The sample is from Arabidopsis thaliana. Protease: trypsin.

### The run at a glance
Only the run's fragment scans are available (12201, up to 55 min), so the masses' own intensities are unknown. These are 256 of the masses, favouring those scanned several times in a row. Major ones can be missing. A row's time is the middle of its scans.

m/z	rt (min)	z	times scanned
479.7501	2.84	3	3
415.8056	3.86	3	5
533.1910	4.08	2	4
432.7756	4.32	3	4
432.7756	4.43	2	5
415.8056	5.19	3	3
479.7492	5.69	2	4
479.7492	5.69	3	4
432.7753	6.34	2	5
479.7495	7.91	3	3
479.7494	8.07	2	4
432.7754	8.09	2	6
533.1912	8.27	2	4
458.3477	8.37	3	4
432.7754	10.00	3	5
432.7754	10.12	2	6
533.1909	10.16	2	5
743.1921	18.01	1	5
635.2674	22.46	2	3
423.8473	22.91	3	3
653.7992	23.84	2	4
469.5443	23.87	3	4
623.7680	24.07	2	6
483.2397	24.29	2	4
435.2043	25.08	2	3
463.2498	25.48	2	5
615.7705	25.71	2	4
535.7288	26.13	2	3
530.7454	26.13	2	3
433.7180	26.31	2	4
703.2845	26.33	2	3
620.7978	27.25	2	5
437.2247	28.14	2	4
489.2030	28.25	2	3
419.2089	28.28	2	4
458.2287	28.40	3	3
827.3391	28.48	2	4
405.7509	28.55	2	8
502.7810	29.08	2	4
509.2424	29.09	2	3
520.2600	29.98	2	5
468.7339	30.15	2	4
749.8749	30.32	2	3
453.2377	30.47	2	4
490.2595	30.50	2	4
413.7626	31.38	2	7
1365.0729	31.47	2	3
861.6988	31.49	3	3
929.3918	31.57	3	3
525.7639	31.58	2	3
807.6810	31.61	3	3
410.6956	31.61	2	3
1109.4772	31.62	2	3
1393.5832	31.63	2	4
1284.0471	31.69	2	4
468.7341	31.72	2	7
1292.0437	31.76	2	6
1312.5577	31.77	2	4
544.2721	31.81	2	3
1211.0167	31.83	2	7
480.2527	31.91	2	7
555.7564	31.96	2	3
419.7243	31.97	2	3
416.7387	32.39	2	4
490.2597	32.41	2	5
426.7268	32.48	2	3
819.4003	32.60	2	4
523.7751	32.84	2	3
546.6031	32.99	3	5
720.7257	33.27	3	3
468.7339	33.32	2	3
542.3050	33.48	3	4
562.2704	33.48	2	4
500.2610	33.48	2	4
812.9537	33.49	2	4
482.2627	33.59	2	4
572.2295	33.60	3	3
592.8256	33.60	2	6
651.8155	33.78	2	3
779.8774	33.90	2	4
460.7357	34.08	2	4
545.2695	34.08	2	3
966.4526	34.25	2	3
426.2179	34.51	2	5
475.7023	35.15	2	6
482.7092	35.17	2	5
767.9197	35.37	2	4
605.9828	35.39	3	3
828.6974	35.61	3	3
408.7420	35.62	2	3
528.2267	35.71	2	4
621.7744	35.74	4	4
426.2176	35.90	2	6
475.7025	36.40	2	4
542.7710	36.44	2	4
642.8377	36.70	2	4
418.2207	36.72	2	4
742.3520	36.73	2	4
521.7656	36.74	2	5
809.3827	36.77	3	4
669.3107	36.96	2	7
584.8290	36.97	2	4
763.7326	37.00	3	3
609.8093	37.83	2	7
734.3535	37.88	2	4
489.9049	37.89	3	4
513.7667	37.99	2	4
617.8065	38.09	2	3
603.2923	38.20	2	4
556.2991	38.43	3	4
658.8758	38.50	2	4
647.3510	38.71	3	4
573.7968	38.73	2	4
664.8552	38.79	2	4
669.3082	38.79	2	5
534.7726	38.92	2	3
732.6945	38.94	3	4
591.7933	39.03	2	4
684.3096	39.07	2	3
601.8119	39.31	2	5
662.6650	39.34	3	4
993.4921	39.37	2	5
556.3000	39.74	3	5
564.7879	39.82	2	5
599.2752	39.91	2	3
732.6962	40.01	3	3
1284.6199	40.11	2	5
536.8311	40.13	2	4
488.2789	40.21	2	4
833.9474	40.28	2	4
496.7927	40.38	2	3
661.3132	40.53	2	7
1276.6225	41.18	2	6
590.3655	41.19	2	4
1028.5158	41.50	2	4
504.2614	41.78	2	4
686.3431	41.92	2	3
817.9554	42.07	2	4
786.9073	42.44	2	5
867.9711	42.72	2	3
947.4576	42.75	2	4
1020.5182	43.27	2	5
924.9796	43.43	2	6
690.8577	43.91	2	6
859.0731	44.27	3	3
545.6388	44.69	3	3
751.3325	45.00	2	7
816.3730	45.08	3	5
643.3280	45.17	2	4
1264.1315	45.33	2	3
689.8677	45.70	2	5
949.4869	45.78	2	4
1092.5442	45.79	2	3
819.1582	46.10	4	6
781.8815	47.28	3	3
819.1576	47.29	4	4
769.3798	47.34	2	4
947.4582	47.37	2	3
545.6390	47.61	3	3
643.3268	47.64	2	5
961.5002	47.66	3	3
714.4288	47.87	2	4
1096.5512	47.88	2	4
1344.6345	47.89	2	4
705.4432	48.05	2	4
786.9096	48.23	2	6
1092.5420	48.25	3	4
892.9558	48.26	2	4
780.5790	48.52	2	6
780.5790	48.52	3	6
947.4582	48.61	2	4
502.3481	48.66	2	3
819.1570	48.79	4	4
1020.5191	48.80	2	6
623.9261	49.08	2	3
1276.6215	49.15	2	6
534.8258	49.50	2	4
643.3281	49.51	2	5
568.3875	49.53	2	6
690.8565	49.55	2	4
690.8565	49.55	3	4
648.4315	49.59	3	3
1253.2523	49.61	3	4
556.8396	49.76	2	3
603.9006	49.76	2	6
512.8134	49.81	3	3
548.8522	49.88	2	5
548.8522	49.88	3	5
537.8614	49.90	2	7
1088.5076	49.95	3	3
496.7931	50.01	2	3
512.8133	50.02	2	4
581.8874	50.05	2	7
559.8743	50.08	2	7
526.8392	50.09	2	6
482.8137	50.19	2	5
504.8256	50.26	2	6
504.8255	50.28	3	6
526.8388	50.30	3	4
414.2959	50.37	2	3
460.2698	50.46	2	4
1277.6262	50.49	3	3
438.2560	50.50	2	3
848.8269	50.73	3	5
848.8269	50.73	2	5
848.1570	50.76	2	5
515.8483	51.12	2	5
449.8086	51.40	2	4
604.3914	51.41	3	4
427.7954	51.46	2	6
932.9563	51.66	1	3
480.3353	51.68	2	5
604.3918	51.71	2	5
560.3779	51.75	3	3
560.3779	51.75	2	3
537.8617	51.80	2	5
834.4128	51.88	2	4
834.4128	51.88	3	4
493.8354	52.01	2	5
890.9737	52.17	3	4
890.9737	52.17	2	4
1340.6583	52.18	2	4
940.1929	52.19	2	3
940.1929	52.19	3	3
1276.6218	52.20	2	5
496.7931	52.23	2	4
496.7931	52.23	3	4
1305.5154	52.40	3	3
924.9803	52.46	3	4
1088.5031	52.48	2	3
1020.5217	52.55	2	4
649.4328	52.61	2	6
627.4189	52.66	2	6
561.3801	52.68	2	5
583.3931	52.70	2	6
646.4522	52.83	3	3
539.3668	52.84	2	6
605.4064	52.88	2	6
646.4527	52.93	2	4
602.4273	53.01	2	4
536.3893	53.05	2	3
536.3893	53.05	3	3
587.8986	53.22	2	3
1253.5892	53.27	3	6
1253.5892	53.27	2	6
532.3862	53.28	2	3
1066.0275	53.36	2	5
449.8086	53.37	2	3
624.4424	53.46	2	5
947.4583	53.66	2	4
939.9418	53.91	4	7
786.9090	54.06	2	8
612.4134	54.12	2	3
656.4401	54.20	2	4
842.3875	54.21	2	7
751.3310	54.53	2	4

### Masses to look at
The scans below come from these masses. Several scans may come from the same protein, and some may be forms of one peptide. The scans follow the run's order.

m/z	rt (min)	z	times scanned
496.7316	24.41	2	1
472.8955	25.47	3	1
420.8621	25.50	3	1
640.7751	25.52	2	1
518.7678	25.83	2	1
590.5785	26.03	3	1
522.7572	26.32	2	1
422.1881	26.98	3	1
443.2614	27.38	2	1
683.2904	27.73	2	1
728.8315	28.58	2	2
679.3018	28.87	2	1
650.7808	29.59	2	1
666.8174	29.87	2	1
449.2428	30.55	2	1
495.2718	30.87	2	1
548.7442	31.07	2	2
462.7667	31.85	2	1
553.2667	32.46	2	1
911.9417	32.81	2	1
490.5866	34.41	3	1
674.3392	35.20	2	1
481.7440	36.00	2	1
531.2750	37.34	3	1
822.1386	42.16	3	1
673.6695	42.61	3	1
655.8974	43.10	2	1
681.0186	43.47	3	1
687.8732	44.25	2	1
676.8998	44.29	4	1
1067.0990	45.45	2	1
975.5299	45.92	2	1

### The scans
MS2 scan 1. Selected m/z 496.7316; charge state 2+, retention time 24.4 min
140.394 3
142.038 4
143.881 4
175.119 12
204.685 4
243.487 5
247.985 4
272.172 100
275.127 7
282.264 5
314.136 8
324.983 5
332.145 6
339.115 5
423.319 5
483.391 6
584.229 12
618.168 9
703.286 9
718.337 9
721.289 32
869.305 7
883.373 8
Likeliest peptide: HHGHHDPR
Confidence in the match: 0.95
Protein: Protein kinase domain-containing protein (At5g57610, A0A178UE09)
Peak identities: {"y1 +R": 175.119, "y2 +P": 272.172, "y6": 718.337, "b2 +HH": 275.127, "b3 +G": 332.145, "b6 +HHD": 721.289, "b3-18": 314.136, "b6-18": 703.286}

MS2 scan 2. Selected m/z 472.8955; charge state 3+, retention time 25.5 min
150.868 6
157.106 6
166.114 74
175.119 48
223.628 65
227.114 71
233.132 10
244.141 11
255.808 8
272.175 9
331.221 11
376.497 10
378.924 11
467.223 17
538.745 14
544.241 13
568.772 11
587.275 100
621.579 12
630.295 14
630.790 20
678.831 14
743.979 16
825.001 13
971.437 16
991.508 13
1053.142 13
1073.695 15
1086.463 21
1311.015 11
Likeliest peptide: SRPYSQHDDRR
Confidence in the match: 0.99
Protein: At3g19650 (At3g19650, Q9LJN1)
Peak identities: {"y1 +R": 175.119, "y2 +R": 331.221, "y2^2+": 166.114, "y3^2+ +D": 223.628, "y8^2+": 538.745, "y9^2+ +P": 587.275, "b2 +SR": 244.141, "b8": 971.437, "b9 +D": 1086.463, "b2-17": 227.114, "parent-17^3+": 467.223}

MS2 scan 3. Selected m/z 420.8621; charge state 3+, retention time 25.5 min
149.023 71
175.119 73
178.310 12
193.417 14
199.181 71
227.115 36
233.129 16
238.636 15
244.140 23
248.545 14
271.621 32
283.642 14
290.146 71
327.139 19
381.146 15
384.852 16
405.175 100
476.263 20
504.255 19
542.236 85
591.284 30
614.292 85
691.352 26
Likeliest peptide: SRPYSQHDDR
Confidence in the match: 0.99
Protein: At3g19650 (At3g19650, Q9LJN1)
Peak identities: {"y1 +R": 175.119, "y2 +D": 290.146, "y3 +D": 405.175, "y4 +H": 542.236, "y4^2+": 271.621, "b2 +SR": 244.140, "b4 +PY": 504.255, "b5 +S": 591.284, "y5-17^2+": 327.139, "b2-17": 227.115, "a4": 476.263}

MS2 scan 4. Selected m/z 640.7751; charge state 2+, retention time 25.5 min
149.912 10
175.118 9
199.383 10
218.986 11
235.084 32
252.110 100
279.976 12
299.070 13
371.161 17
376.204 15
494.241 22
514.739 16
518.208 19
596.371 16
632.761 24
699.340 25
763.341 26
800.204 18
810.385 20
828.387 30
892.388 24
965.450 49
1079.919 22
Likeliest peptide: NHHEGPDATM(ox)R
Confidence in the match: 0.99
Protein: DExH-box ATP-dependent RNA helicase DExH12 (BRR2A, Q9SYP1)
Peak identities: {"y1 +R": 175.118, "y4 +ATM(ox)": 494.241, "y7 +GPD": 763.341, "y8 +E": 892.388, "b2 +NH": 252.110, "b4 +HE": 518.208, "y7-64": 699.340, "y8-64": 828.387, "y9-64": 965.450, "b2-17": 235.084, "b3-18": 371.161}

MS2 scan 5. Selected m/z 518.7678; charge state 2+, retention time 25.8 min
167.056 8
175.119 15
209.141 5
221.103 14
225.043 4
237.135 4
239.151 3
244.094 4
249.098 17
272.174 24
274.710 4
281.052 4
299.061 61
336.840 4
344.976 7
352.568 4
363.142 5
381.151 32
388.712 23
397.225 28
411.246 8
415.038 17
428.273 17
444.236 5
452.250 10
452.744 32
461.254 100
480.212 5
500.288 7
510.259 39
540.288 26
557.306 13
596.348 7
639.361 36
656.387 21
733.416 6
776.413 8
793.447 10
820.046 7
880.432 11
Likeliest peptide: DQHVERPR
Confidence in the match: 0.99
Protein: DEAD-box ATP-dependent RNA helicase 11 (RH11, Q8LA13)
Peak identities: {"y1 +R": 175.119, "y2 +P": 272.174, "y3 +R": 428.273, "y4 +E": 557.306, "y5 +V": 656.387, "y6 +H": 793.447, "y6^2+": 397.225, "y7^2+ +Q": 461.254, "b2 +DQ": 244.094, "b3 +H": 381.151, "b4 +V": 480.212, "y3-17": 411.246, "y4-17": 540.288, "y5-17": 639.361, "y6-17": 776.413, "y6-17^2+": 388.712, "y7-18^2+": 452.250, "y7-17^2+": 452.744, "b3-18": 363.142, "parent-17^2+": 510.259, "HV-28 internal": 209.141, "HV internal": 237.135}

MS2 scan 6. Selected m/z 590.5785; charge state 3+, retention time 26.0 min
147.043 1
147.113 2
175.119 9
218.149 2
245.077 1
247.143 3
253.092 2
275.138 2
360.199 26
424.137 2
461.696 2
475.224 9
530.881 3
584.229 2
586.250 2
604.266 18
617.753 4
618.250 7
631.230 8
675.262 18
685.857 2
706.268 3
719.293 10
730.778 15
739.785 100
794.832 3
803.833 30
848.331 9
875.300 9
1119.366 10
Likeliest peptide: YKEDRDDEDEDGQR
Confidence in the match: 0.99
Protein: hypothetical protein (AXX17_At3g51580, A0A178VIF3)
Peak identities: {"y1 +R": 175.119, "y3 +GQ": 360.199, "y4 +D": 475.224, "y5 +E": 604.266, "y6 +D": 719.293, "y7 +E": 848.331, "y10^2+ +RDD": 617.753, "y11^2+ +D": 675.262, "y12^2+ +E": 739.785, "y13^2+ +K": 803.833, "b7^2+": 461.696, "y5-18": 586.250, "y12-18^2+": 730.778, "y13-18^2+": 794.832, "b2-17": 275.138, "ED internal": 245.077}

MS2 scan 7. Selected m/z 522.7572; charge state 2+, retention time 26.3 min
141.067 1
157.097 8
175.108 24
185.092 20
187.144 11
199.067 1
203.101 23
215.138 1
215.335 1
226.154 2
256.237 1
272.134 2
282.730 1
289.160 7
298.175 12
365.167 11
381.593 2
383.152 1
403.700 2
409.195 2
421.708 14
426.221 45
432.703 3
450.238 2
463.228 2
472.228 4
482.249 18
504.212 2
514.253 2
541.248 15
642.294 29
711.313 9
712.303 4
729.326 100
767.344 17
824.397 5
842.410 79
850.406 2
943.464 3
Likeliest peptide: TTLSTDHNR
Confidence in the match: 0.99
Protein: Phosphoenolpyruvate carboxykinase (ATP) 1 (PCK1, Q9T074) (or a close relative)
Peak identities: {"y2 +NR": 289.160, "y3 +H": 426.221, "y4 +D": 541.248, "y5 +T": 642.294, "y6 +S": 729.326, "y6^2+": 365.167, "y7 +L": 842.410, "y7^2+": 421.708, "y8 +T": 943.464, "y8^2+": 472.228, "b2 +TT": 203.101, "y2-17": 272.134, "y3-17": 409.195, "y6-18": 711.313, "y6-17": 712.303, "y7-18": 824.397, "y8-18^2+": 463.228, "b2-18": 185.092, "b3-18": 298.175, "a2": 175.108, "TL-28 internal": 187.144, "TL internal": 215.138}

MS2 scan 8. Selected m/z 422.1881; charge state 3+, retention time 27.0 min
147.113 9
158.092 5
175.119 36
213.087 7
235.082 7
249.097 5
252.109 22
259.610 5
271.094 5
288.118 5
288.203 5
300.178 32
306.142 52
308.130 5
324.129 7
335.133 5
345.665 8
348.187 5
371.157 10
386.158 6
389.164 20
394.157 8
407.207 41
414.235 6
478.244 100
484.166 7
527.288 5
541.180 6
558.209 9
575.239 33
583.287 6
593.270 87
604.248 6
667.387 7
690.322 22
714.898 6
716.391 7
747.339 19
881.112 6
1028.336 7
Against scan 4, the neutral mass is about 15.99 Da lighter. Shared peaks include scan 4's b2 and y1. Shifted by that mass: that scan's y4 to 478.244, y7 to 747.339.
Likeliest peptide: NHHEGPDATMR
Confidence in the match: 0.99
Protein: DExH-box ATP-dependent RNA helicase DExH12 (BRR2A, Q9SYP1)
Peak identities: {"y1 +R": 175.119, "y3 +TM": 407.207, "y4 +A": 478.244, "y5 +D": 593.270, "y6 +P": 690.322, "y6^2+": 345.665, "y7 +G": 747.339, "b2 +NH": 252.109, "b3 +H": 389.164, "b4^2+ +E": 259.610, "b5 +G": 575.239, "b5^2+": 288.118, "b7^2+ +PD": 394.157, "y1-17": 158.092, "b2-17": 235.082, "b3-18": 371.157, "b5-17": 558.209, "PD internal": 213.087, "HEG internal": 324.129}

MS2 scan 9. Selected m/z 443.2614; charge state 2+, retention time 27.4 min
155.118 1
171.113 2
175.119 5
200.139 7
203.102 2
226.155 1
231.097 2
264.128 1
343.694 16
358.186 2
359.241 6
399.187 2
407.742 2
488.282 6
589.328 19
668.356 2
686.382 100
Likeliest peptide: AKPTEAIR
Confidence in the match: 0.99
Protein: Transducin/WD40 repeat-like superfamily protein (TWD40-2, F4KIH8)
Peak identities: {"y1 +R": 175.119, "y3 +AI": 359.241, "y4 +E": 488.282, "y5 +T": 589.328, "y6 +P": 686.382, "y6^2+": 343.694, "y7^2+ +K": 407.742, "b2 +AK": 200.139, "TE-28 internal": 203.102, "KP internal": 226.155, "TE internal": 231.097, "PTEA internal": 399.187}

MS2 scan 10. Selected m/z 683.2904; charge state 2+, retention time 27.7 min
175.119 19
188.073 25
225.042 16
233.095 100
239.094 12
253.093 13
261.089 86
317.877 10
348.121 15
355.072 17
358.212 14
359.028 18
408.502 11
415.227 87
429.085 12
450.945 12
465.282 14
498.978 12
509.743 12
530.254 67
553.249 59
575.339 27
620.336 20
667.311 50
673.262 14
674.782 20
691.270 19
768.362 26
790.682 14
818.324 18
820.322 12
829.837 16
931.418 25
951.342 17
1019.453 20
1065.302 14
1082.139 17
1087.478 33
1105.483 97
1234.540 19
Likeliest peptide: MESSYTHN(deam)GPNK
Confidence in the match: 0.99
Protein: Endonuclease or glycosyl hydrolase (AN1_LOCUS16600, A0A654FJZ8)
Peak identities: {"y3 +PNK": 358.212, "y4 +G": 415.227, "y5 +N(deam)": 530.254, "y6 +H": 667.311, "y7 +T": 768.362, "y8 +Y": 931.418, "y10 +SS": 1105.483, "y10^2+": 553.249, "y11 +E": 1234.540, "b2 +ME": 261.089, "b3 +S": 348.121, "b8": 951.342, "y10-18": 1087.478, "b7-18": 818.324, "a2": 233.095, "parent-17^2+": 674.782, "HN(deam) internal": 253.093}

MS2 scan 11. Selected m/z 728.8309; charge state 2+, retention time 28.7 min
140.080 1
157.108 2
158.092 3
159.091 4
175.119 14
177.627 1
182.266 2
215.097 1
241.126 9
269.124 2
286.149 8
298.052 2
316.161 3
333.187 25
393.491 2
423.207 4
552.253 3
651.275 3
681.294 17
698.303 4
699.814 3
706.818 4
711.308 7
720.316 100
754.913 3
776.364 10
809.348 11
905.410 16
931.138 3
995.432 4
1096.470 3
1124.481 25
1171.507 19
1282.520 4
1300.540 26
Likeliest peptide: REHEEQWEGTR
Confidence in the match: 0.99
Protein: Chaperone DnaJ-domain superfamily protein (At5g22080, Q9C580)
Peak identities: {"y1 +R": 175.119, "y3 +GT": 333.187, "y6 +QWE": 776.364, "y7 +E": 905.410, "y9 +HE": 1171.507, "y10 +E": 1300.540, "b2 +RE": 286.149, "b3 +H": 423.207, "b4 +E": 552.253, "b5 +E": 681.294, "b6 +Q": 809.348, "b7 +W": 995.432, "b8 +E": 1124.481, "b10 +GT": 1282.520, "y1-18": 157.108, "y1-17": 158.092, "y3-17": 316.161, "b2-17": 269.124, "a8": 1096.470, "parent-17^2+": 720.316, "immonium W": 159.091}

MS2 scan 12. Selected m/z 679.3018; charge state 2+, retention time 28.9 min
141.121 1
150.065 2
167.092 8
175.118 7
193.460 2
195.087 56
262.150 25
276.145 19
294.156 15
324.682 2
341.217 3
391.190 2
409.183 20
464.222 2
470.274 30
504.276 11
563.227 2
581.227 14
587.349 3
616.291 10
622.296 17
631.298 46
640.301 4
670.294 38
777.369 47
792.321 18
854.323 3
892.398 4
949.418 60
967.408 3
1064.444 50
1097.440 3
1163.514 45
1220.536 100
Likeliest peptide: HGVDGDGSEIESR
Confidence in the match: 0.99
Protein: 4-coumarate--CoA ligase-like 2 (4CLL2, Q84P25)
Peak identities: {"y1 +R": 175.118, "y2 +S": 262.150, "y3 +E": 391.190, "y4 +I": 504.276, "y7 +GSE": 777.369, "y8 +D": 892.398, "y9 +G": 949.418, "y10 +D": 1064.444, "y11 +V": 1163.514, "y12 +G": 1220.536, "b2 +HG": 195.087, "b3 +V": 294.156, "b4 +D": 409.183, "b6 +GD": 581.227, "b9 +GSE": 854.323, "b10 +I": 967.408, "y5-17": 616.291, "b3-18": 276.145, "a2": 167.092, "parent-18^2+": 670.294}

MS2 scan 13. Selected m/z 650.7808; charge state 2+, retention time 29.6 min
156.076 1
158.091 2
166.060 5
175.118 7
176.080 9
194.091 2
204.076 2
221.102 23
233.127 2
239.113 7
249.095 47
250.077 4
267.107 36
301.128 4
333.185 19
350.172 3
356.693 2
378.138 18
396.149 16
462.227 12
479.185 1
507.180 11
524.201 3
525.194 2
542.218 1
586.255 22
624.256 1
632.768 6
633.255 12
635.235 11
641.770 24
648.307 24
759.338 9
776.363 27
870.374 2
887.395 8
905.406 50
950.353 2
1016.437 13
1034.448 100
Against scan 11, this peptide measures about 156.10 Da lighter. The peaks in common include scan 11's y1, y3, y6 and y7. Shifted by that mass: that scan's b3 to 267.107 (b2 here), b4 to 396.149 (b3 here), b5 to 525.194 (b4 here).
Likeliest peptide: EHEEQWEGTR
Confidence in the match: 0.99
Protein: Chaperone DnaJ-domain superfamily protein (At5g22080, Q9C580)
Peak identities: {"y1 +R": 175.118, "y3 +GT": 333.185, "y4 +E": 462.227, "y5 +W": 648.307, "y6 +Q": 776.363, "y7 +E": 905.406, "y8 +E": 1034.448, "y9^2+ +H": 586.255, "b2 +EH": 267.107, "b3 +E": 396.149, "b4 +E": 525.194, "y1-17": 158.091, "y6-17": 759.338, "y7-18": 887.395, "y8-18": 1016.437, "b2-18": 249.095, "b3-18": 378.138, "b4-18": 507.180, "b5-18": 635.235, "b7-18": 950.353, "a2": 239.113, "parent-18^2+": 641.770}

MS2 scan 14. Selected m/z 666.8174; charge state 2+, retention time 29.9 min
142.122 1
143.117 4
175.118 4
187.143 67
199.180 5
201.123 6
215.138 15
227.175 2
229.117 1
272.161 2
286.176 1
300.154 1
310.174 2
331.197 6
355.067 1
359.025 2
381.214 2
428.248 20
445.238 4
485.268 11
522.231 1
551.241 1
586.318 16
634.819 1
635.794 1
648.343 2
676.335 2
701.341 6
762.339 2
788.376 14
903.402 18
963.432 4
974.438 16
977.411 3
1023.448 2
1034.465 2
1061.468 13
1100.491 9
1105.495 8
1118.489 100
Likeliest peptide: TLGSADSDTGPPSK
Confidence in the match: 0.99
Protein: Transcription or splicing factor-like protein (Q9LHC3)
Peak identities: {"y3 +PSK": 331.197, "y4 +P": 428.248, "y5 +G": 485.268, "y6 +T": 586.318, "y7 +D": 701.341, "y8 +S": 788.376, "y9 +D": 903.402, "y10 +A": 974.438, "y11 +S": 1061.468, "y12 +G": 1118.489, "b2 +TL": 215.138, "b3 +G": 272.161, "y11-18^2+": 522.231, "y12-18": 1100.491, "y12-17^2+": 551.241, "a2": 187.143}

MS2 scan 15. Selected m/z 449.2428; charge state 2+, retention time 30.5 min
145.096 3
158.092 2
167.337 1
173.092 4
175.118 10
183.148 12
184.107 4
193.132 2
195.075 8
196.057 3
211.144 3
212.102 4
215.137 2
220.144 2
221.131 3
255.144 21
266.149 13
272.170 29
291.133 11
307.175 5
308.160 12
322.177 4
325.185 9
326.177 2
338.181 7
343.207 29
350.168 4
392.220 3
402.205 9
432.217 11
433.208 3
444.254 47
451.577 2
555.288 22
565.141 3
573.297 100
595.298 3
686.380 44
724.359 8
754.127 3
Likeliest peptide: NPIETAPR
Confidence in the match: 0.99
Protein: Protein kinase domain-containing protein (At5g57610, A0A178UE09)
Peak identities: {"y1 +R": 175.118, "y2 +P": 272.170, "y3 +A": 343.207, "y4 +T": 444.254, "y5 +E": 573.297, "y6 +I": 686.380, "y7^2+ +P": 392.220, "b2 +NP": 212.102, "b3 +I": 325.185, "y1-17": 158.092, "y2-17": 255.144, "y3-17": 326.177, "b2-17": 195.075, "b3-18": 307.175, "b3-17": 308.160, "a2": 184.107, "TA-28 internal": 145.096, "TA internal": 173.092, "PI-28 internal": 183.148, "PI internal": 211.144}

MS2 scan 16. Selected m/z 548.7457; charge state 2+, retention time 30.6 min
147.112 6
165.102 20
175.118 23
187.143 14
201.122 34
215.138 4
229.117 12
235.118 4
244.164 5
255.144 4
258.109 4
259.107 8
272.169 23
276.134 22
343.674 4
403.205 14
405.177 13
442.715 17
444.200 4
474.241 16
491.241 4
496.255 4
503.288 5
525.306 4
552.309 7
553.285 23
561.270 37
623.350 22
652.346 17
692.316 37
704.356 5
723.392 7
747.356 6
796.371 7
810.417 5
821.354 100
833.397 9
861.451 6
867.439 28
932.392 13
Likeliest peptide: FQEMSAGGNR
Confidence in the match: 0.99
Protein: Btz domain-containing protein (C24_LOCUS1577, A0A5S9UHV7)
Peak identities: {"y1 +R": 175.118, "y4 +GGN": 403.205, "y5 +A": 474.241, "y6 +S": 561.270, "y7 +M": 692.316, "y8 +E": 821.354, "b2 +FQ": 276.134, "b3 +E": 405.177, "y9-17": 932.392, "b2-17": 259.107, "QE internal": 258.109}

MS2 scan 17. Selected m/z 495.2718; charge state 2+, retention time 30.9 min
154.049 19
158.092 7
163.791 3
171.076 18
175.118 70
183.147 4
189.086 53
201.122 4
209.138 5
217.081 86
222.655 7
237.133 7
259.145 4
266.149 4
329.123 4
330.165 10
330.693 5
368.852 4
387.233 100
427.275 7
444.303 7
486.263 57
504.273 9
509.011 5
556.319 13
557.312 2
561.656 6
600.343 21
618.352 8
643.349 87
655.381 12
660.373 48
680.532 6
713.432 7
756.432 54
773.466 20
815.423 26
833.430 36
Likeliest peptide: SEISELRR
Confidence in the match: 0.60
Other candidates: something else (prob. 0.40)
Peak identities: {"y1 +R": 175.118, "y3 +LR": 444.303, "y5 +SE": 660.373, "y5^2+": 330.693, "y6 +I": 773.466, "y6^2+": 387.233, "b2 +SE": 217.081, "b3 +I": 330.165, "b7": 815.423, "y1-17": 158.092, "y3-17": 427.275, "y4-17": 556.319, "y5-17": 643.349, "y6-17": 756.432, "a2": 189.086, "parent-18^2+": 486.263, "IS internal": 201.122}

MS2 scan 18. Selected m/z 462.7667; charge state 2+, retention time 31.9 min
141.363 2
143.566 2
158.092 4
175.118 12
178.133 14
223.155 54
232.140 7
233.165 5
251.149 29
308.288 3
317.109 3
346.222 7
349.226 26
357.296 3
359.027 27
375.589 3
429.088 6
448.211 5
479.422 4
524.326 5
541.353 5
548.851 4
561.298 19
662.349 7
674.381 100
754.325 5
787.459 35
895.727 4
Likeliest peptide: HIILSEGR
Confidence in the match: 0.99
Protein: Peptidyl-prolyl cis-trans isomerase (At1g26550, A0A178WE75)
Peak identities: {"y1 +R": 175.118, "y2 +G": 232.140, "y4 +SE": 448.211, "y5 +L": 561.298, "y6 +I": 674.381, "y7 +I": 787.459, "b2 +HI": 251.149, "y1-17": 158.092, "b3-18": 346.222, "a2": 223.155}

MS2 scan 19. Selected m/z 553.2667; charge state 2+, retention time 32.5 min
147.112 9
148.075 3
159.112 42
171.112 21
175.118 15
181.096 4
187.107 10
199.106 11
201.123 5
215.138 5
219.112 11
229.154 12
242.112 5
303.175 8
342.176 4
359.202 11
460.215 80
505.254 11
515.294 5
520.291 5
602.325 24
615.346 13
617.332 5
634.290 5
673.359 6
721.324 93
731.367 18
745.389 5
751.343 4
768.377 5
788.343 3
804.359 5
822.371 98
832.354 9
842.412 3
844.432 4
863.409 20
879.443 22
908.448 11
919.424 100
Likeliest peptide: no confident match

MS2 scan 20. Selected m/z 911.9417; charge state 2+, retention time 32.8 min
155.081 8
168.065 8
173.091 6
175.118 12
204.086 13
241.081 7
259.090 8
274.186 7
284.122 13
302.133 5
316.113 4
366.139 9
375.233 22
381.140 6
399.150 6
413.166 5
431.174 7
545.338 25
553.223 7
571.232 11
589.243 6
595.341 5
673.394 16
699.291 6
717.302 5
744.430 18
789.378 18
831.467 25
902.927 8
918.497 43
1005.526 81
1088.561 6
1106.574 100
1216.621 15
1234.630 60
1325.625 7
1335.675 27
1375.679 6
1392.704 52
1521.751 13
Likeliest peptide: ATEEGTQTSSSAQGLTVR
Confidence in the match: 0.99
Protein: Eukaryotic translation initiation factor 3 subunit M (C24_LOCUS22223, A0A5S9Y4P9)
Peak identities: {"y1 +R": 175.118, "y2 +V": 274.186, "y3 +T": 375.233, "y5 +GL": 545.338, "y6 +Q": 673.394, "y7 +A": 744.430, "y8 +S": 831.467, "y9 +S": 918.497, "y10 +S": 1005.526, "y11 +T": 1106.574, "y12 +Q": 1234.630, "y13 +T": 1335.675, "y14 +G": 1392.704, "y15 +E": 1521.751, "b2 +AT": 173.091, "b3 +E": 302.133, "b4 +E": 431.174, "b6 +GT": 589.243, "b7 +Q": 717.302, "y11-18": 1088.561, "y12-18": 1216.621, "y14-17": 1375.679, "b2-18": 155.081, "b3-18": 284.122, "b4-18": 413.166, "b6-18": 571.232, "b7-18": 699.291, "parent-18^2+": 902.927, "EE-18 internal": 241.081, "EE internal": 259.090, "EEG internal": 316.113}

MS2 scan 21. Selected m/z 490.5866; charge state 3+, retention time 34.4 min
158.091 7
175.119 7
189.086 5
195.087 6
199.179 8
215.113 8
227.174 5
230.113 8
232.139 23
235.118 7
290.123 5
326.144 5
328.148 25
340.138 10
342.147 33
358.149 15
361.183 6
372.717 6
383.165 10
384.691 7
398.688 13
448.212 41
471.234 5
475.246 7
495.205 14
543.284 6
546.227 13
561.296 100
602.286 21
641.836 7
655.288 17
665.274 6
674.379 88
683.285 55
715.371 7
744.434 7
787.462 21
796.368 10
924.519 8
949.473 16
Relative to scan 18, the neutral mass is about 545.22 Da heavier. The peaks in common include that scan's y1, y2, y4, y5, y6 and y7. Moved by the same mass: scan 18's b2 to 796.368 (b7 here).
Likeliest peptide: STHGYHIILSEGR
Confidence in the match: 0.99
Protein: Peptidyl-prolyl cis-trans isomerase (At1g26550, A0A178WE75)
Peak identities: {"y1 +R": 175.119, "y2 +G": 232.139, "y3 +E": 361.183, "y4 +S": 448.212, "y5 +L": 561.296, "y6 +I": 674.379, "y7 +I": 787.462, "y8 +H": 924.519, "b2 +ST": 189.086, "b3 +H": 326.144, "b4 +G": 383.165, "b5 +Y": 546.227, "b6 +H": 683.285, "b6^2+": 342.147, "b7 +I": 796.368, "b7^2+": 398.688, "y1-17": 158.091, "y2-17": 215.113, "y5-18": 543.284, "b6-18": 665.274, "a6": 655.288, "HG internal": 195.087, "II-28 internal": 199.179, "II internal": 227.174, "HGY internal": 358.149, "GYHI internal": 471.234, "HGYH internal": 495.205}

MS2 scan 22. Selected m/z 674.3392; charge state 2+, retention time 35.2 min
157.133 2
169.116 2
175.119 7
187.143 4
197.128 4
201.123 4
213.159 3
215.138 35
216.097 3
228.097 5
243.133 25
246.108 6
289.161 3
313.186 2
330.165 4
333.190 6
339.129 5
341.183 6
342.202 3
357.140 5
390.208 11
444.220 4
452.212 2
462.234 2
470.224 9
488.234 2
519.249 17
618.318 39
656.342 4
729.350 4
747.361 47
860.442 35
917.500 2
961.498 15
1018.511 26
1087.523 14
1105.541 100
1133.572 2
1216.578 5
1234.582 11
Likeliest peptide: LESGTLEVETNR
Confidence in the match: 0.99
Protein: Transcription or splicing factor-like protein (Q9LHC3)
Peak identities: {"y1 +R": 175.119, "y2 +N": 289.161, "y3 +T": 390.208, "y4 +E": 519.249, "y5 +V": 618.318, "y6 +E": 747.361, "y7 +L": 860.442, "y8 +T": 961.498, "y9 +G": 1018.511, "y10 +S": 1105.541, "y11 +E": 1234.582, "b2 +LE": 243.133, "b3 +S": 330.165, "b5 +GT": 488.234, "y6-18": 729.350, "y10-18": 1087.523, "y11-18": 1216.578, "b5-18": 470.224, "a2": 215.138, "TN internal": 216.097, "SGT-18 internal": 228.097, "SGT internal": 246.108, "LEV internal": 342.202}

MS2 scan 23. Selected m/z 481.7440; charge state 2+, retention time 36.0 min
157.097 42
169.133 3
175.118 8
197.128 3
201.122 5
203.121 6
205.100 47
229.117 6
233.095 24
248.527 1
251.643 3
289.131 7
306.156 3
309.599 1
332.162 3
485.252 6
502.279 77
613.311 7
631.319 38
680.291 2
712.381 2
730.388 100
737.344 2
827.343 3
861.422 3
Likeliest peptide: TMVEPVMR
Confidence in the match: 0.99
Protein: Probable alpha,alpha-trehalose-phosphate synthase [UDP-forming] 9 (TPS9, Q9LRA7)
Peak identities: {"y1 +R": 175.118, "y2 +M": 306.156, "y4 +PV": 502.279, "y4^2+": 251.643, "y5 +E": 631.319, "y6 +V": 730.388, "y7 +M": 861.422, "b2 +TM": 233.095, "b3 +V": 332.162, "y2-17": 289.131, "y4-17": 485.252, "y5-18": 613.311, "y6-18": 712.381, "a2": 205.100, "PV-28 internal": 169.133, "PV internal": 197.128, "VE-28 internal": 201.122, "VE internal": 229.117}

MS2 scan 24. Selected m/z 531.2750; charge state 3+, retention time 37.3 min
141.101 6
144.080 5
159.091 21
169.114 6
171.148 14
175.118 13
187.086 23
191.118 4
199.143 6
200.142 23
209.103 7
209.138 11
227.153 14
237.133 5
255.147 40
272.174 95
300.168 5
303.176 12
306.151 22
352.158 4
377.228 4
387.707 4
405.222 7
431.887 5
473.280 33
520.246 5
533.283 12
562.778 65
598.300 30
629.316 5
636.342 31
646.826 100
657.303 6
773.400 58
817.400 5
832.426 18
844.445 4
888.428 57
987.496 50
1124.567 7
Likeliest peptide: WIPAHVDHYGLGAR
Confidence in the match: 0.99
Protein: SNF1-related protein kinase catalytic subunit alpha KIN11 (KIN11, P92958)
Peak identities: {"y1 +R": 175.118, "y3 +GA": 303.176, "y5 +GL": 473.280, "y6 +Y": 636.342, "y7 +H": 773.400, "y8 +D": 888.428, "y9 +V": 987.496, "y10^2+ +H": 562.778, "y11^2+ +A": 598.300, "y12^2+ +P": 646.826, "b2 +WI": 300.168, "a2": 272.174, "AH internal": 209.103, "HV-28 internal": 209.138, "HV internal": 237.133, "HVD internal": 352.158, "PAHV internal": 405.222, "PAHVD internal": 520.246, "PAHVDH internal": 657.303, "immonium W": 159.091}

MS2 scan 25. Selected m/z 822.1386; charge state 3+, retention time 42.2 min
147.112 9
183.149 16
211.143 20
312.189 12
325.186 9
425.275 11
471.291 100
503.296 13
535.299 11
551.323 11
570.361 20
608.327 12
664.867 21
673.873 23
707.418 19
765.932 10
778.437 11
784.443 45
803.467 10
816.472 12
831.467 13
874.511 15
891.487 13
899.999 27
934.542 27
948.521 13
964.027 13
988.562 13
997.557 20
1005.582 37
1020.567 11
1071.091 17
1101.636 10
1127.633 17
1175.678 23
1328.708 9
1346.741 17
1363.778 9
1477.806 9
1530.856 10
Likeliest peptide: IPLTIQHALNSTGIALNHVPAGVK
Confidence in the match: 0.99
Protein: Endonuclease or glycosyl hydrolase (AN1_LOCUS16600, A0A654FJZ8)
Peak identities: {"y1 +K": 147.112, "y5": 471.291, "y6 +V": 570.361, "y7 +H": 707.418, "y9 +LN": 934.542, "y10 +A": 1005.582, "y10^2+": 503.296, "y12 +GI": 1175.678, "y15 +NST": 1477.806, "y17^2+ +AL": 831.467, "y18^2+ +H": 899.999, "y19^2+ +Q": 964.027, "y20^2+ +I": 1020.567, "y21^2+ +T": 1071.091, "y22^2+ +L": 1127.633, "y23^3+ +P": 784.443, "b2 +IP": 211.143, "b4 +LT": 425.275, "b7 +IQH": 803.467, "b8 +A": 874.511, "b10 +LN": 1101.636, "b10^2+": 551.323, "b13 +STG": 1346.741, "b13^2+": 673.873, "b15 +IA": 1530.856, "b15^2+": 765.932, "b19^2+": 997.557, "y10-17": 988.562, "y18-17^2+": 891.487, "b13-18^2+": 664.867, "a2": 183.149, "PLT internal": 312.189, "VPAG internal": 325.186}

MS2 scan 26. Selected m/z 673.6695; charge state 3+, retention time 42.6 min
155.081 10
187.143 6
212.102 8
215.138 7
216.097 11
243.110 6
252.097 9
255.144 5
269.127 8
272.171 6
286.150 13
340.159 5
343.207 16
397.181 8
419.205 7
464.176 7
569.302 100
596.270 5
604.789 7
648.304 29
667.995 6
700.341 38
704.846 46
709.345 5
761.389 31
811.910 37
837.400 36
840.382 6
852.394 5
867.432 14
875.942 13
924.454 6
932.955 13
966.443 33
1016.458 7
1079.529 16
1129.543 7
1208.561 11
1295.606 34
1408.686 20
Likeliest peptide: GPNQTILSEIEHMPEAPR
Confidence in the match: 0.99
Protein: Transcription factor VIP1 (VIP1, Q9MA75)
Peak identities: {"y2 +PR": 272.171, "y3 +A": 343.207, "y5 +PE": 569.302, "y6 +M": 700.341, "y7 +H": 837.400, "y7^2+": 419.205, "y8 +E": 966.443, "y9 +I": 1079.529, "y10 +E": 1208.561, "y10^2+": 604.789, "y11 +S": 1295.606, "y11^2+": 648.304, "y12 +L": 1408.686, "y12^2+": 704.846, "y13^2+ +I": 761.389, "y14^2+ +T": 811.910, "y15^2+ +Q": 875.942, "y16^2+ +N": 932.955, "b2 +GP": 155.081, "b3 +N": 269.127, "b4 +Q": 397.181, "y2-17": 255.144, "y10-17^2+": 596.270, "y15-17^2+": 867.432, "y16-17^2+": 924.454, "b3-17": 252.097, "parent-17^3+": 667.995, "TI-28 internal": 187.143, "PN internal": 212.102, "TI internal": 215.138, "NQ internal": 243.110, "PNQ internal": 340.159}

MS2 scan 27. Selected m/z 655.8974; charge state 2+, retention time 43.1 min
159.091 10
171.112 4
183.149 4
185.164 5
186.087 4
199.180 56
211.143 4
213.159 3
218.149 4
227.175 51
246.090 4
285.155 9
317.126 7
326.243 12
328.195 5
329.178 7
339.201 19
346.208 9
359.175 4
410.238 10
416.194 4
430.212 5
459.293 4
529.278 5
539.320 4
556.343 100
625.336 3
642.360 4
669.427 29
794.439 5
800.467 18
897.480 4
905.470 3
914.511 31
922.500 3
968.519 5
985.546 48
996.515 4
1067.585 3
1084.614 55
Likeliest peptide: IIVANMLPLQAK
Confidence in the match: 0.99
Protein: Probable alpha,alpha-trehalose-phosphate synthase [UDP-forming] 9 (TPS9, Q9LRA7)
Peak identities: {"y2 +AK": 218.149, "y3 +Q": 346.208, "y4 +L": 459.293, "y5 +P": 556.343, "y6 +L": 669.427, "y7 +M": 800.467, "y8 +N": 914.511, "y9 +A": 985.546, "y10 +V": 1084.614, "b2 +II": 227.175, "b3 +V": 326.243, "b6 +ANM": 642.360, "y3-18": 328.195, "y3-17": 329.178, "y5-17": 539.320, "y8-17": 897.480, "y9-17": 968.519, "y10-17": 1067.585, "b6-17": 625.336, "a2": 199.180, "VA internal": 171.112, "LP-28 internal": 183.149, "IV-28 internal": 185.164, "AN internal": 186.087, "LP internal": 211.143, "IV internal": 213.159, "NM internal": 246.090, "VAN internal": 285.155, "ANM internal": 317.126, "PLQ internal": 339.201, "NML internal": 359.175, "PLQA internal": 410.238, "VANM internal": 416.194, "ANML internal": 430.212}

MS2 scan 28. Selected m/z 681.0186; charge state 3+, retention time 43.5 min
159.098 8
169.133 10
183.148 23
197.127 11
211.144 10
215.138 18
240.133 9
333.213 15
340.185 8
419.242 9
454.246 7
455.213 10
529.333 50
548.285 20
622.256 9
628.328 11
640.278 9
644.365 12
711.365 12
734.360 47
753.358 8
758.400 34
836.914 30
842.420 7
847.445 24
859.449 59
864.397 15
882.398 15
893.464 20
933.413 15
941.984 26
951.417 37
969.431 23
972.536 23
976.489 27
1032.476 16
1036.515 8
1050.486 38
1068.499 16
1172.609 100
Likeliest peptide: GTPLEDQKPVEIWEMIR
Confidence in the match: 0.99
Protein: Biotin synthase, mitochondrial (BIO2, P54967)
Peak identities: {"y3 +MIR": 419.242, "y4 +E": 548.285, "y5 +W": 734.360, "y6 +I": 847.445, "y7 +E": 976.489, "y9 +PV": 1172.609, "y13^2+": 836.914, "y14^2+ +L": 893.464, "y15^2+ +P": 941.984, "y15^3+": 628.328, "PLE internal": 340.185, "PLED internal": 455.213, "PLEDQK internal": 711.365}
Probably co-isolated: ELMEHLESVLTNDPVSVK/3 at m/z 680.68, with y3 333.213, y5 529.333, b5 640.278, b6 753.358, y7 758.400, y8 859.449, b7 882.398, b8 969.431, y9 972.536, b9 1068.499

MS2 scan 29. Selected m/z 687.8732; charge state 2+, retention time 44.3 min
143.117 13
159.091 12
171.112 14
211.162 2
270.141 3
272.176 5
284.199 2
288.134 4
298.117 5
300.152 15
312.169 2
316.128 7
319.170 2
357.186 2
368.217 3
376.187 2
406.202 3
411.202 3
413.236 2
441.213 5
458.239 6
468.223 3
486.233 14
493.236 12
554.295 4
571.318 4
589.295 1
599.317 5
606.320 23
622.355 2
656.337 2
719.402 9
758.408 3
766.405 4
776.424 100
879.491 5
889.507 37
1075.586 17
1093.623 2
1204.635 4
Likeliest peptide: no reliable match

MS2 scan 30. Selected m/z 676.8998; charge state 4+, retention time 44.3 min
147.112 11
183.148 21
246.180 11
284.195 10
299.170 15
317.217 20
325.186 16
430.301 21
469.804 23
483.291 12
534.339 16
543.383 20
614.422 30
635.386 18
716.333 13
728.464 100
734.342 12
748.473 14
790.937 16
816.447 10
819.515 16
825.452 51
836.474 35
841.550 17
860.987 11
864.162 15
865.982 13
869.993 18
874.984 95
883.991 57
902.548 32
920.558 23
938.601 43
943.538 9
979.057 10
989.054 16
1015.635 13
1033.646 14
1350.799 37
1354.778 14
Likeliest peptide: IGLLHTLATLPSHPESVPINALLAVK
Confidence in the match: 0.99
Protein: Biotin synthase, mitochondrial (BIO2, P54967)
Peak identities: {"y1 +K": 147.112, "y2 +V": 246.180, "y3 +A": 317.217, "y4 +L": 430.301, "y5 +L": 543.383, "y6 +A": 614.422, "y7 +N": 728.464, "y8 +I": 841.550, "y9 +P": 938.601, "y9^2+": 469.804, "y13": 1350.799, "y16^2+ +PSH": 836.474, "y18^2+ +TL": 943.538, "y19^2+ +A": 979.057, "b3 +IGL": 284.195, "b5 +LH": 534.339, "b6 +T": 635.386, "b7 +L": 748.473, "b9 +AT": 920.558, "b10 +L": 1033.646, "b13 +PSH": 1354.778, "b15^2+ +PE": 790.937, "b17^2+ +SV": 883.991, "b19^2+ +PI": 989.054, "b9-18": 902.548, "b10-18": 1015.635, "b16-18^2+": 825.452, "b17-18^2+": 874.984, "INA internal": 299.170, "PIN internal": 325.186}

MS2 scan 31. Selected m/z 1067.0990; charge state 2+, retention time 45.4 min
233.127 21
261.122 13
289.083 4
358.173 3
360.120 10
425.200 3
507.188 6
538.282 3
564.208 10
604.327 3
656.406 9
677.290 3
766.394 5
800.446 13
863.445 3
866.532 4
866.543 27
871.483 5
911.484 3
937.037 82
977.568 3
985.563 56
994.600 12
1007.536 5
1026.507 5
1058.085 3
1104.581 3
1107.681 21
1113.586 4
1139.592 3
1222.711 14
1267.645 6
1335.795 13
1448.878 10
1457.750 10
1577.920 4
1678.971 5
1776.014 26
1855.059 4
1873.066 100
Likeliest peptide: YPPPTELLDLQPLPVTALR
Confidence in the match: 0.99
Protein: DExH-box ATP-dependent RNA helicase DExH12 (BRR2A, Q9SYP1)
Peak identities: {"y6": 656.406, "y8 +PL": 866.543, "y9 +Q": 994.600, "y10 +L": 1107.681, "y11 +D": 1222.711, "y12 +L": 1335.795, "y13 +L": 1448.878, "y14 +E": 1577.920, "y15 +T": 1678.971, "y16 +P": 1776.014, "y17 +P": 1873.066, "y17^2+": 937.037, "y18^2+ +P": 985.563, "b2 +YP": 261.122, "b3 +P": 358.173, "b8": 911.484, "b9 +D": 1026.507, "b10 +L": 1139.592, "b11 +Q": 1267.645, "y9-17": 977.568, "y17-18": 1855.059, "a2": 233.127, "parent-18^2+": 1058.085, "PPTE internal": 425.200, "PPTEL internal": 538.282}

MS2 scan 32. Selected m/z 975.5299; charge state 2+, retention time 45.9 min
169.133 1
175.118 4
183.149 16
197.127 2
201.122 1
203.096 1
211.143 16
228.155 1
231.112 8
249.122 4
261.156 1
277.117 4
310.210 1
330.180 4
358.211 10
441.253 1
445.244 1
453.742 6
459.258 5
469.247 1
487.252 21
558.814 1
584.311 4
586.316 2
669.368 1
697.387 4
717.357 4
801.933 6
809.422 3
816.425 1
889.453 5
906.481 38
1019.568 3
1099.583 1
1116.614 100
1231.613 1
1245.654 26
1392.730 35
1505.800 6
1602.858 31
Likeliest peptide: FTVPIFEPLPPQYFVR
Confidence in the match: 0.99
Protein: DExH-box ATP-dependent RNA helicase DExH12 (BRR2A, Q9SYP1)
Peak identities: {"y1 +R": 175.118, "y4 +YFV": 584.311, "y6 +PQ": 809.422, "y7 +P": 906.481, "y8 +L": 1019.568, "y9 +P": 1116.614, "y9^2+": 558.814, "y10 +E": 1245.654, "y11 +F": 1392.730, "y12 +I": 1505.800, "y13 +P": 1602.858, "y13^2+": 801.933, "b2 +FT": 249.122, "b4 +VP": 445.244, "y7-17": 889.453, "y9-17": 1099.583, "b2-18": 231.112, "b3-18": 330.180, "b7-18": 816.425, "VP-28 internal": 169.133, "PI-28 internal": 183.149, "VP internal": 197.127, "TV internal": 201.122, "PI internal": 211.143, "FE internal": 277.117, "VPI internal": 310.210, "PIF internal": 358.211, "PIFE internal": 487.252, "PIFEPL internal": 697.387}

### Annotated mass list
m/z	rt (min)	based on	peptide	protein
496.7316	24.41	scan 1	HHGHHDPR	Protein kinase domain-containing protein (A0A178UE09)
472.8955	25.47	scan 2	SRPYSQHDDRR	At3g19650 (Q9LJN1)
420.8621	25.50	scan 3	SRPYSQHDDR	At3g19650 (Q9LJN1)
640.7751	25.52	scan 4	NHHEGPDATM(ox)R	BRR2A
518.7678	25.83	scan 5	DQHVERPR	RH11
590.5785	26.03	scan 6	YKEDRDDEDEDGQR	hypothetical protein (A0A178VIF3)
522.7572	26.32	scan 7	TTLSTDHNR	PCK1 (or a close relative)
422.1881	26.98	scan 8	NHHEGPDATMR	BRR2A
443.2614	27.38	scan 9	AKPTEAIR	TWD40-2
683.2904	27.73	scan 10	MESSYTHN(deam)GPNK	Endonuclease or glycosyl hydrolase (A0A654FJZ8)
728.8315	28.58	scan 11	REHEEQWEGTR	Chaperone DnaJ-domain superfamily protein (Q9C580)
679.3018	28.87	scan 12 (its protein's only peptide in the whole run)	HGVDGDGSEIESR	4CLL2 (rests on one peptide)
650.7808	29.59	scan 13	EHEEQWEGTR	Chaperone DnaJ-domain superfamily protein (Q9C580)
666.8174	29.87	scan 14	TLGSADSDTGPPSK	Transcription or splicing factor-like protein (Q9LHC3)
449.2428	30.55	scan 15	NPIETAPR	Protein kinase domain-containing protein (A0A178UE09)
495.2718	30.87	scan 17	SEISELRR (uncertain)	-
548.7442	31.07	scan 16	FQEMSAGGNR	Btz domain-containing protein (A0A5S9UHV7)
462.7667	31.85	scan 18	HIILSEGR	Peptidyl-prolyl cis-trans isomerase (A0A178WE75)
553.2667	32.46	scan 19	unlabelled	-
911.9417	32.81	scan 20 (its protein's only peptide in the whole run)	ATEEGTQTSSSAQGLTVR	Eukaryotic translation initiation factor 3 subunit M (A0A5S9Y4P9) (rests on one peptide)
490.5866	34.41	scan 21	STHGYHIILSEGR	Peptidyl-prolyl cis-trans isomerase (A0A178WE75)
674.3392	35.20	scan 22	LESGTLEVETNR	Transcription or splicing factor-like protein (Q9LHC3)
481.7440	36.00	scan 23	TMVEPVMR	TPS9
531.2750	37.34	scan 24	WIPAHVDHYGLGAR	KIN11
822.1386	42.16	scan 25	IPLTIQHALNSTGIALNHVPAGVK	Endonuclease or glycosyl hydrolase (A0A654FJZ8)
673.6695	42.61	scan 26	GPNQTILSEIEHMPEAPR	VIP1
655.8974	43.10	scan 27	IIVANMLPLQAK	TPS9
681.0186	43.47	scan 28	GTPLEDQKPVEIWEMIR	BIO2
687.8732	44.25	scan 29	unlabelled	-
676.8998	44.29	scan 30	IGLLHTLATLPSHPESVPINALLAVK	BIO2
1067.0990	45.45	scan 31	YPPPTELLDLQPLPVTALR	BRR2A
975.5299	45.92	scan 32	FTVPIFEPLPPQYFVR	BRR2A

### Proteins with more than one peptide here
- Scans 1 and 15: 2 peptides of Protein kinase domain-containing protein (At5g57610, A0A178UE09). These scans cover residues 243-250 and 536-543 of its 1054 residues.
- Scans 2 and 3: 2 peptides of At3g19650 (At3g19650, Q9LJN1). These scans cover residues 100-110 of its 302 residues.
- Scans 4, 8, 31 and 32: 3 peptides of DExH-box ATP-dependent RNA helicase DExH12 (BRR2A, Q9SYP1). These scans cover residues 1278-1293, 1319-1337 and 1390-1400 of its 2171 residues.
- Scans 10 and 25: 2 peptides of Endonuclease or glycosyl hydrolase (AN1_LOCUS16600, A0A654FJZ8). These scans cover residues 78-101 and 422-433 of its 673 residues.
- Scans 11 and 13: 2 peptides of Chaperone DnaJ-domain superfamily protein (At5g22080, Q9C580). These scans cover residues 192-202 of its 246 residues.
- Scans 14 and 22: 2 peptides of Transcription or splicing factor-like protein (Q9LHC3). These scans cover residues 39-52 and 90-101 of its 617 residues.
- Scans 18 and 21: 2 peptides of Peptidyl-prolyl cis-trans isomerase (At1g26550, A0A178WE75). These scans cover residues 128-140 of its 142 residues.
- Scans 23 and 27: 2 peptides of Probable alpha,alpha-trehalose-phosphate synthase [UDP-forming] 9 (TPS9, Q9LRA7). These scans cover residues 62-73 and 683-690 of its 867 residues.
- Scans 28 and 30: 2 peptides of Biotin synthase, mitochondrial (BIO2, P54967). These scans cover residues 246-288 of its 378 residues.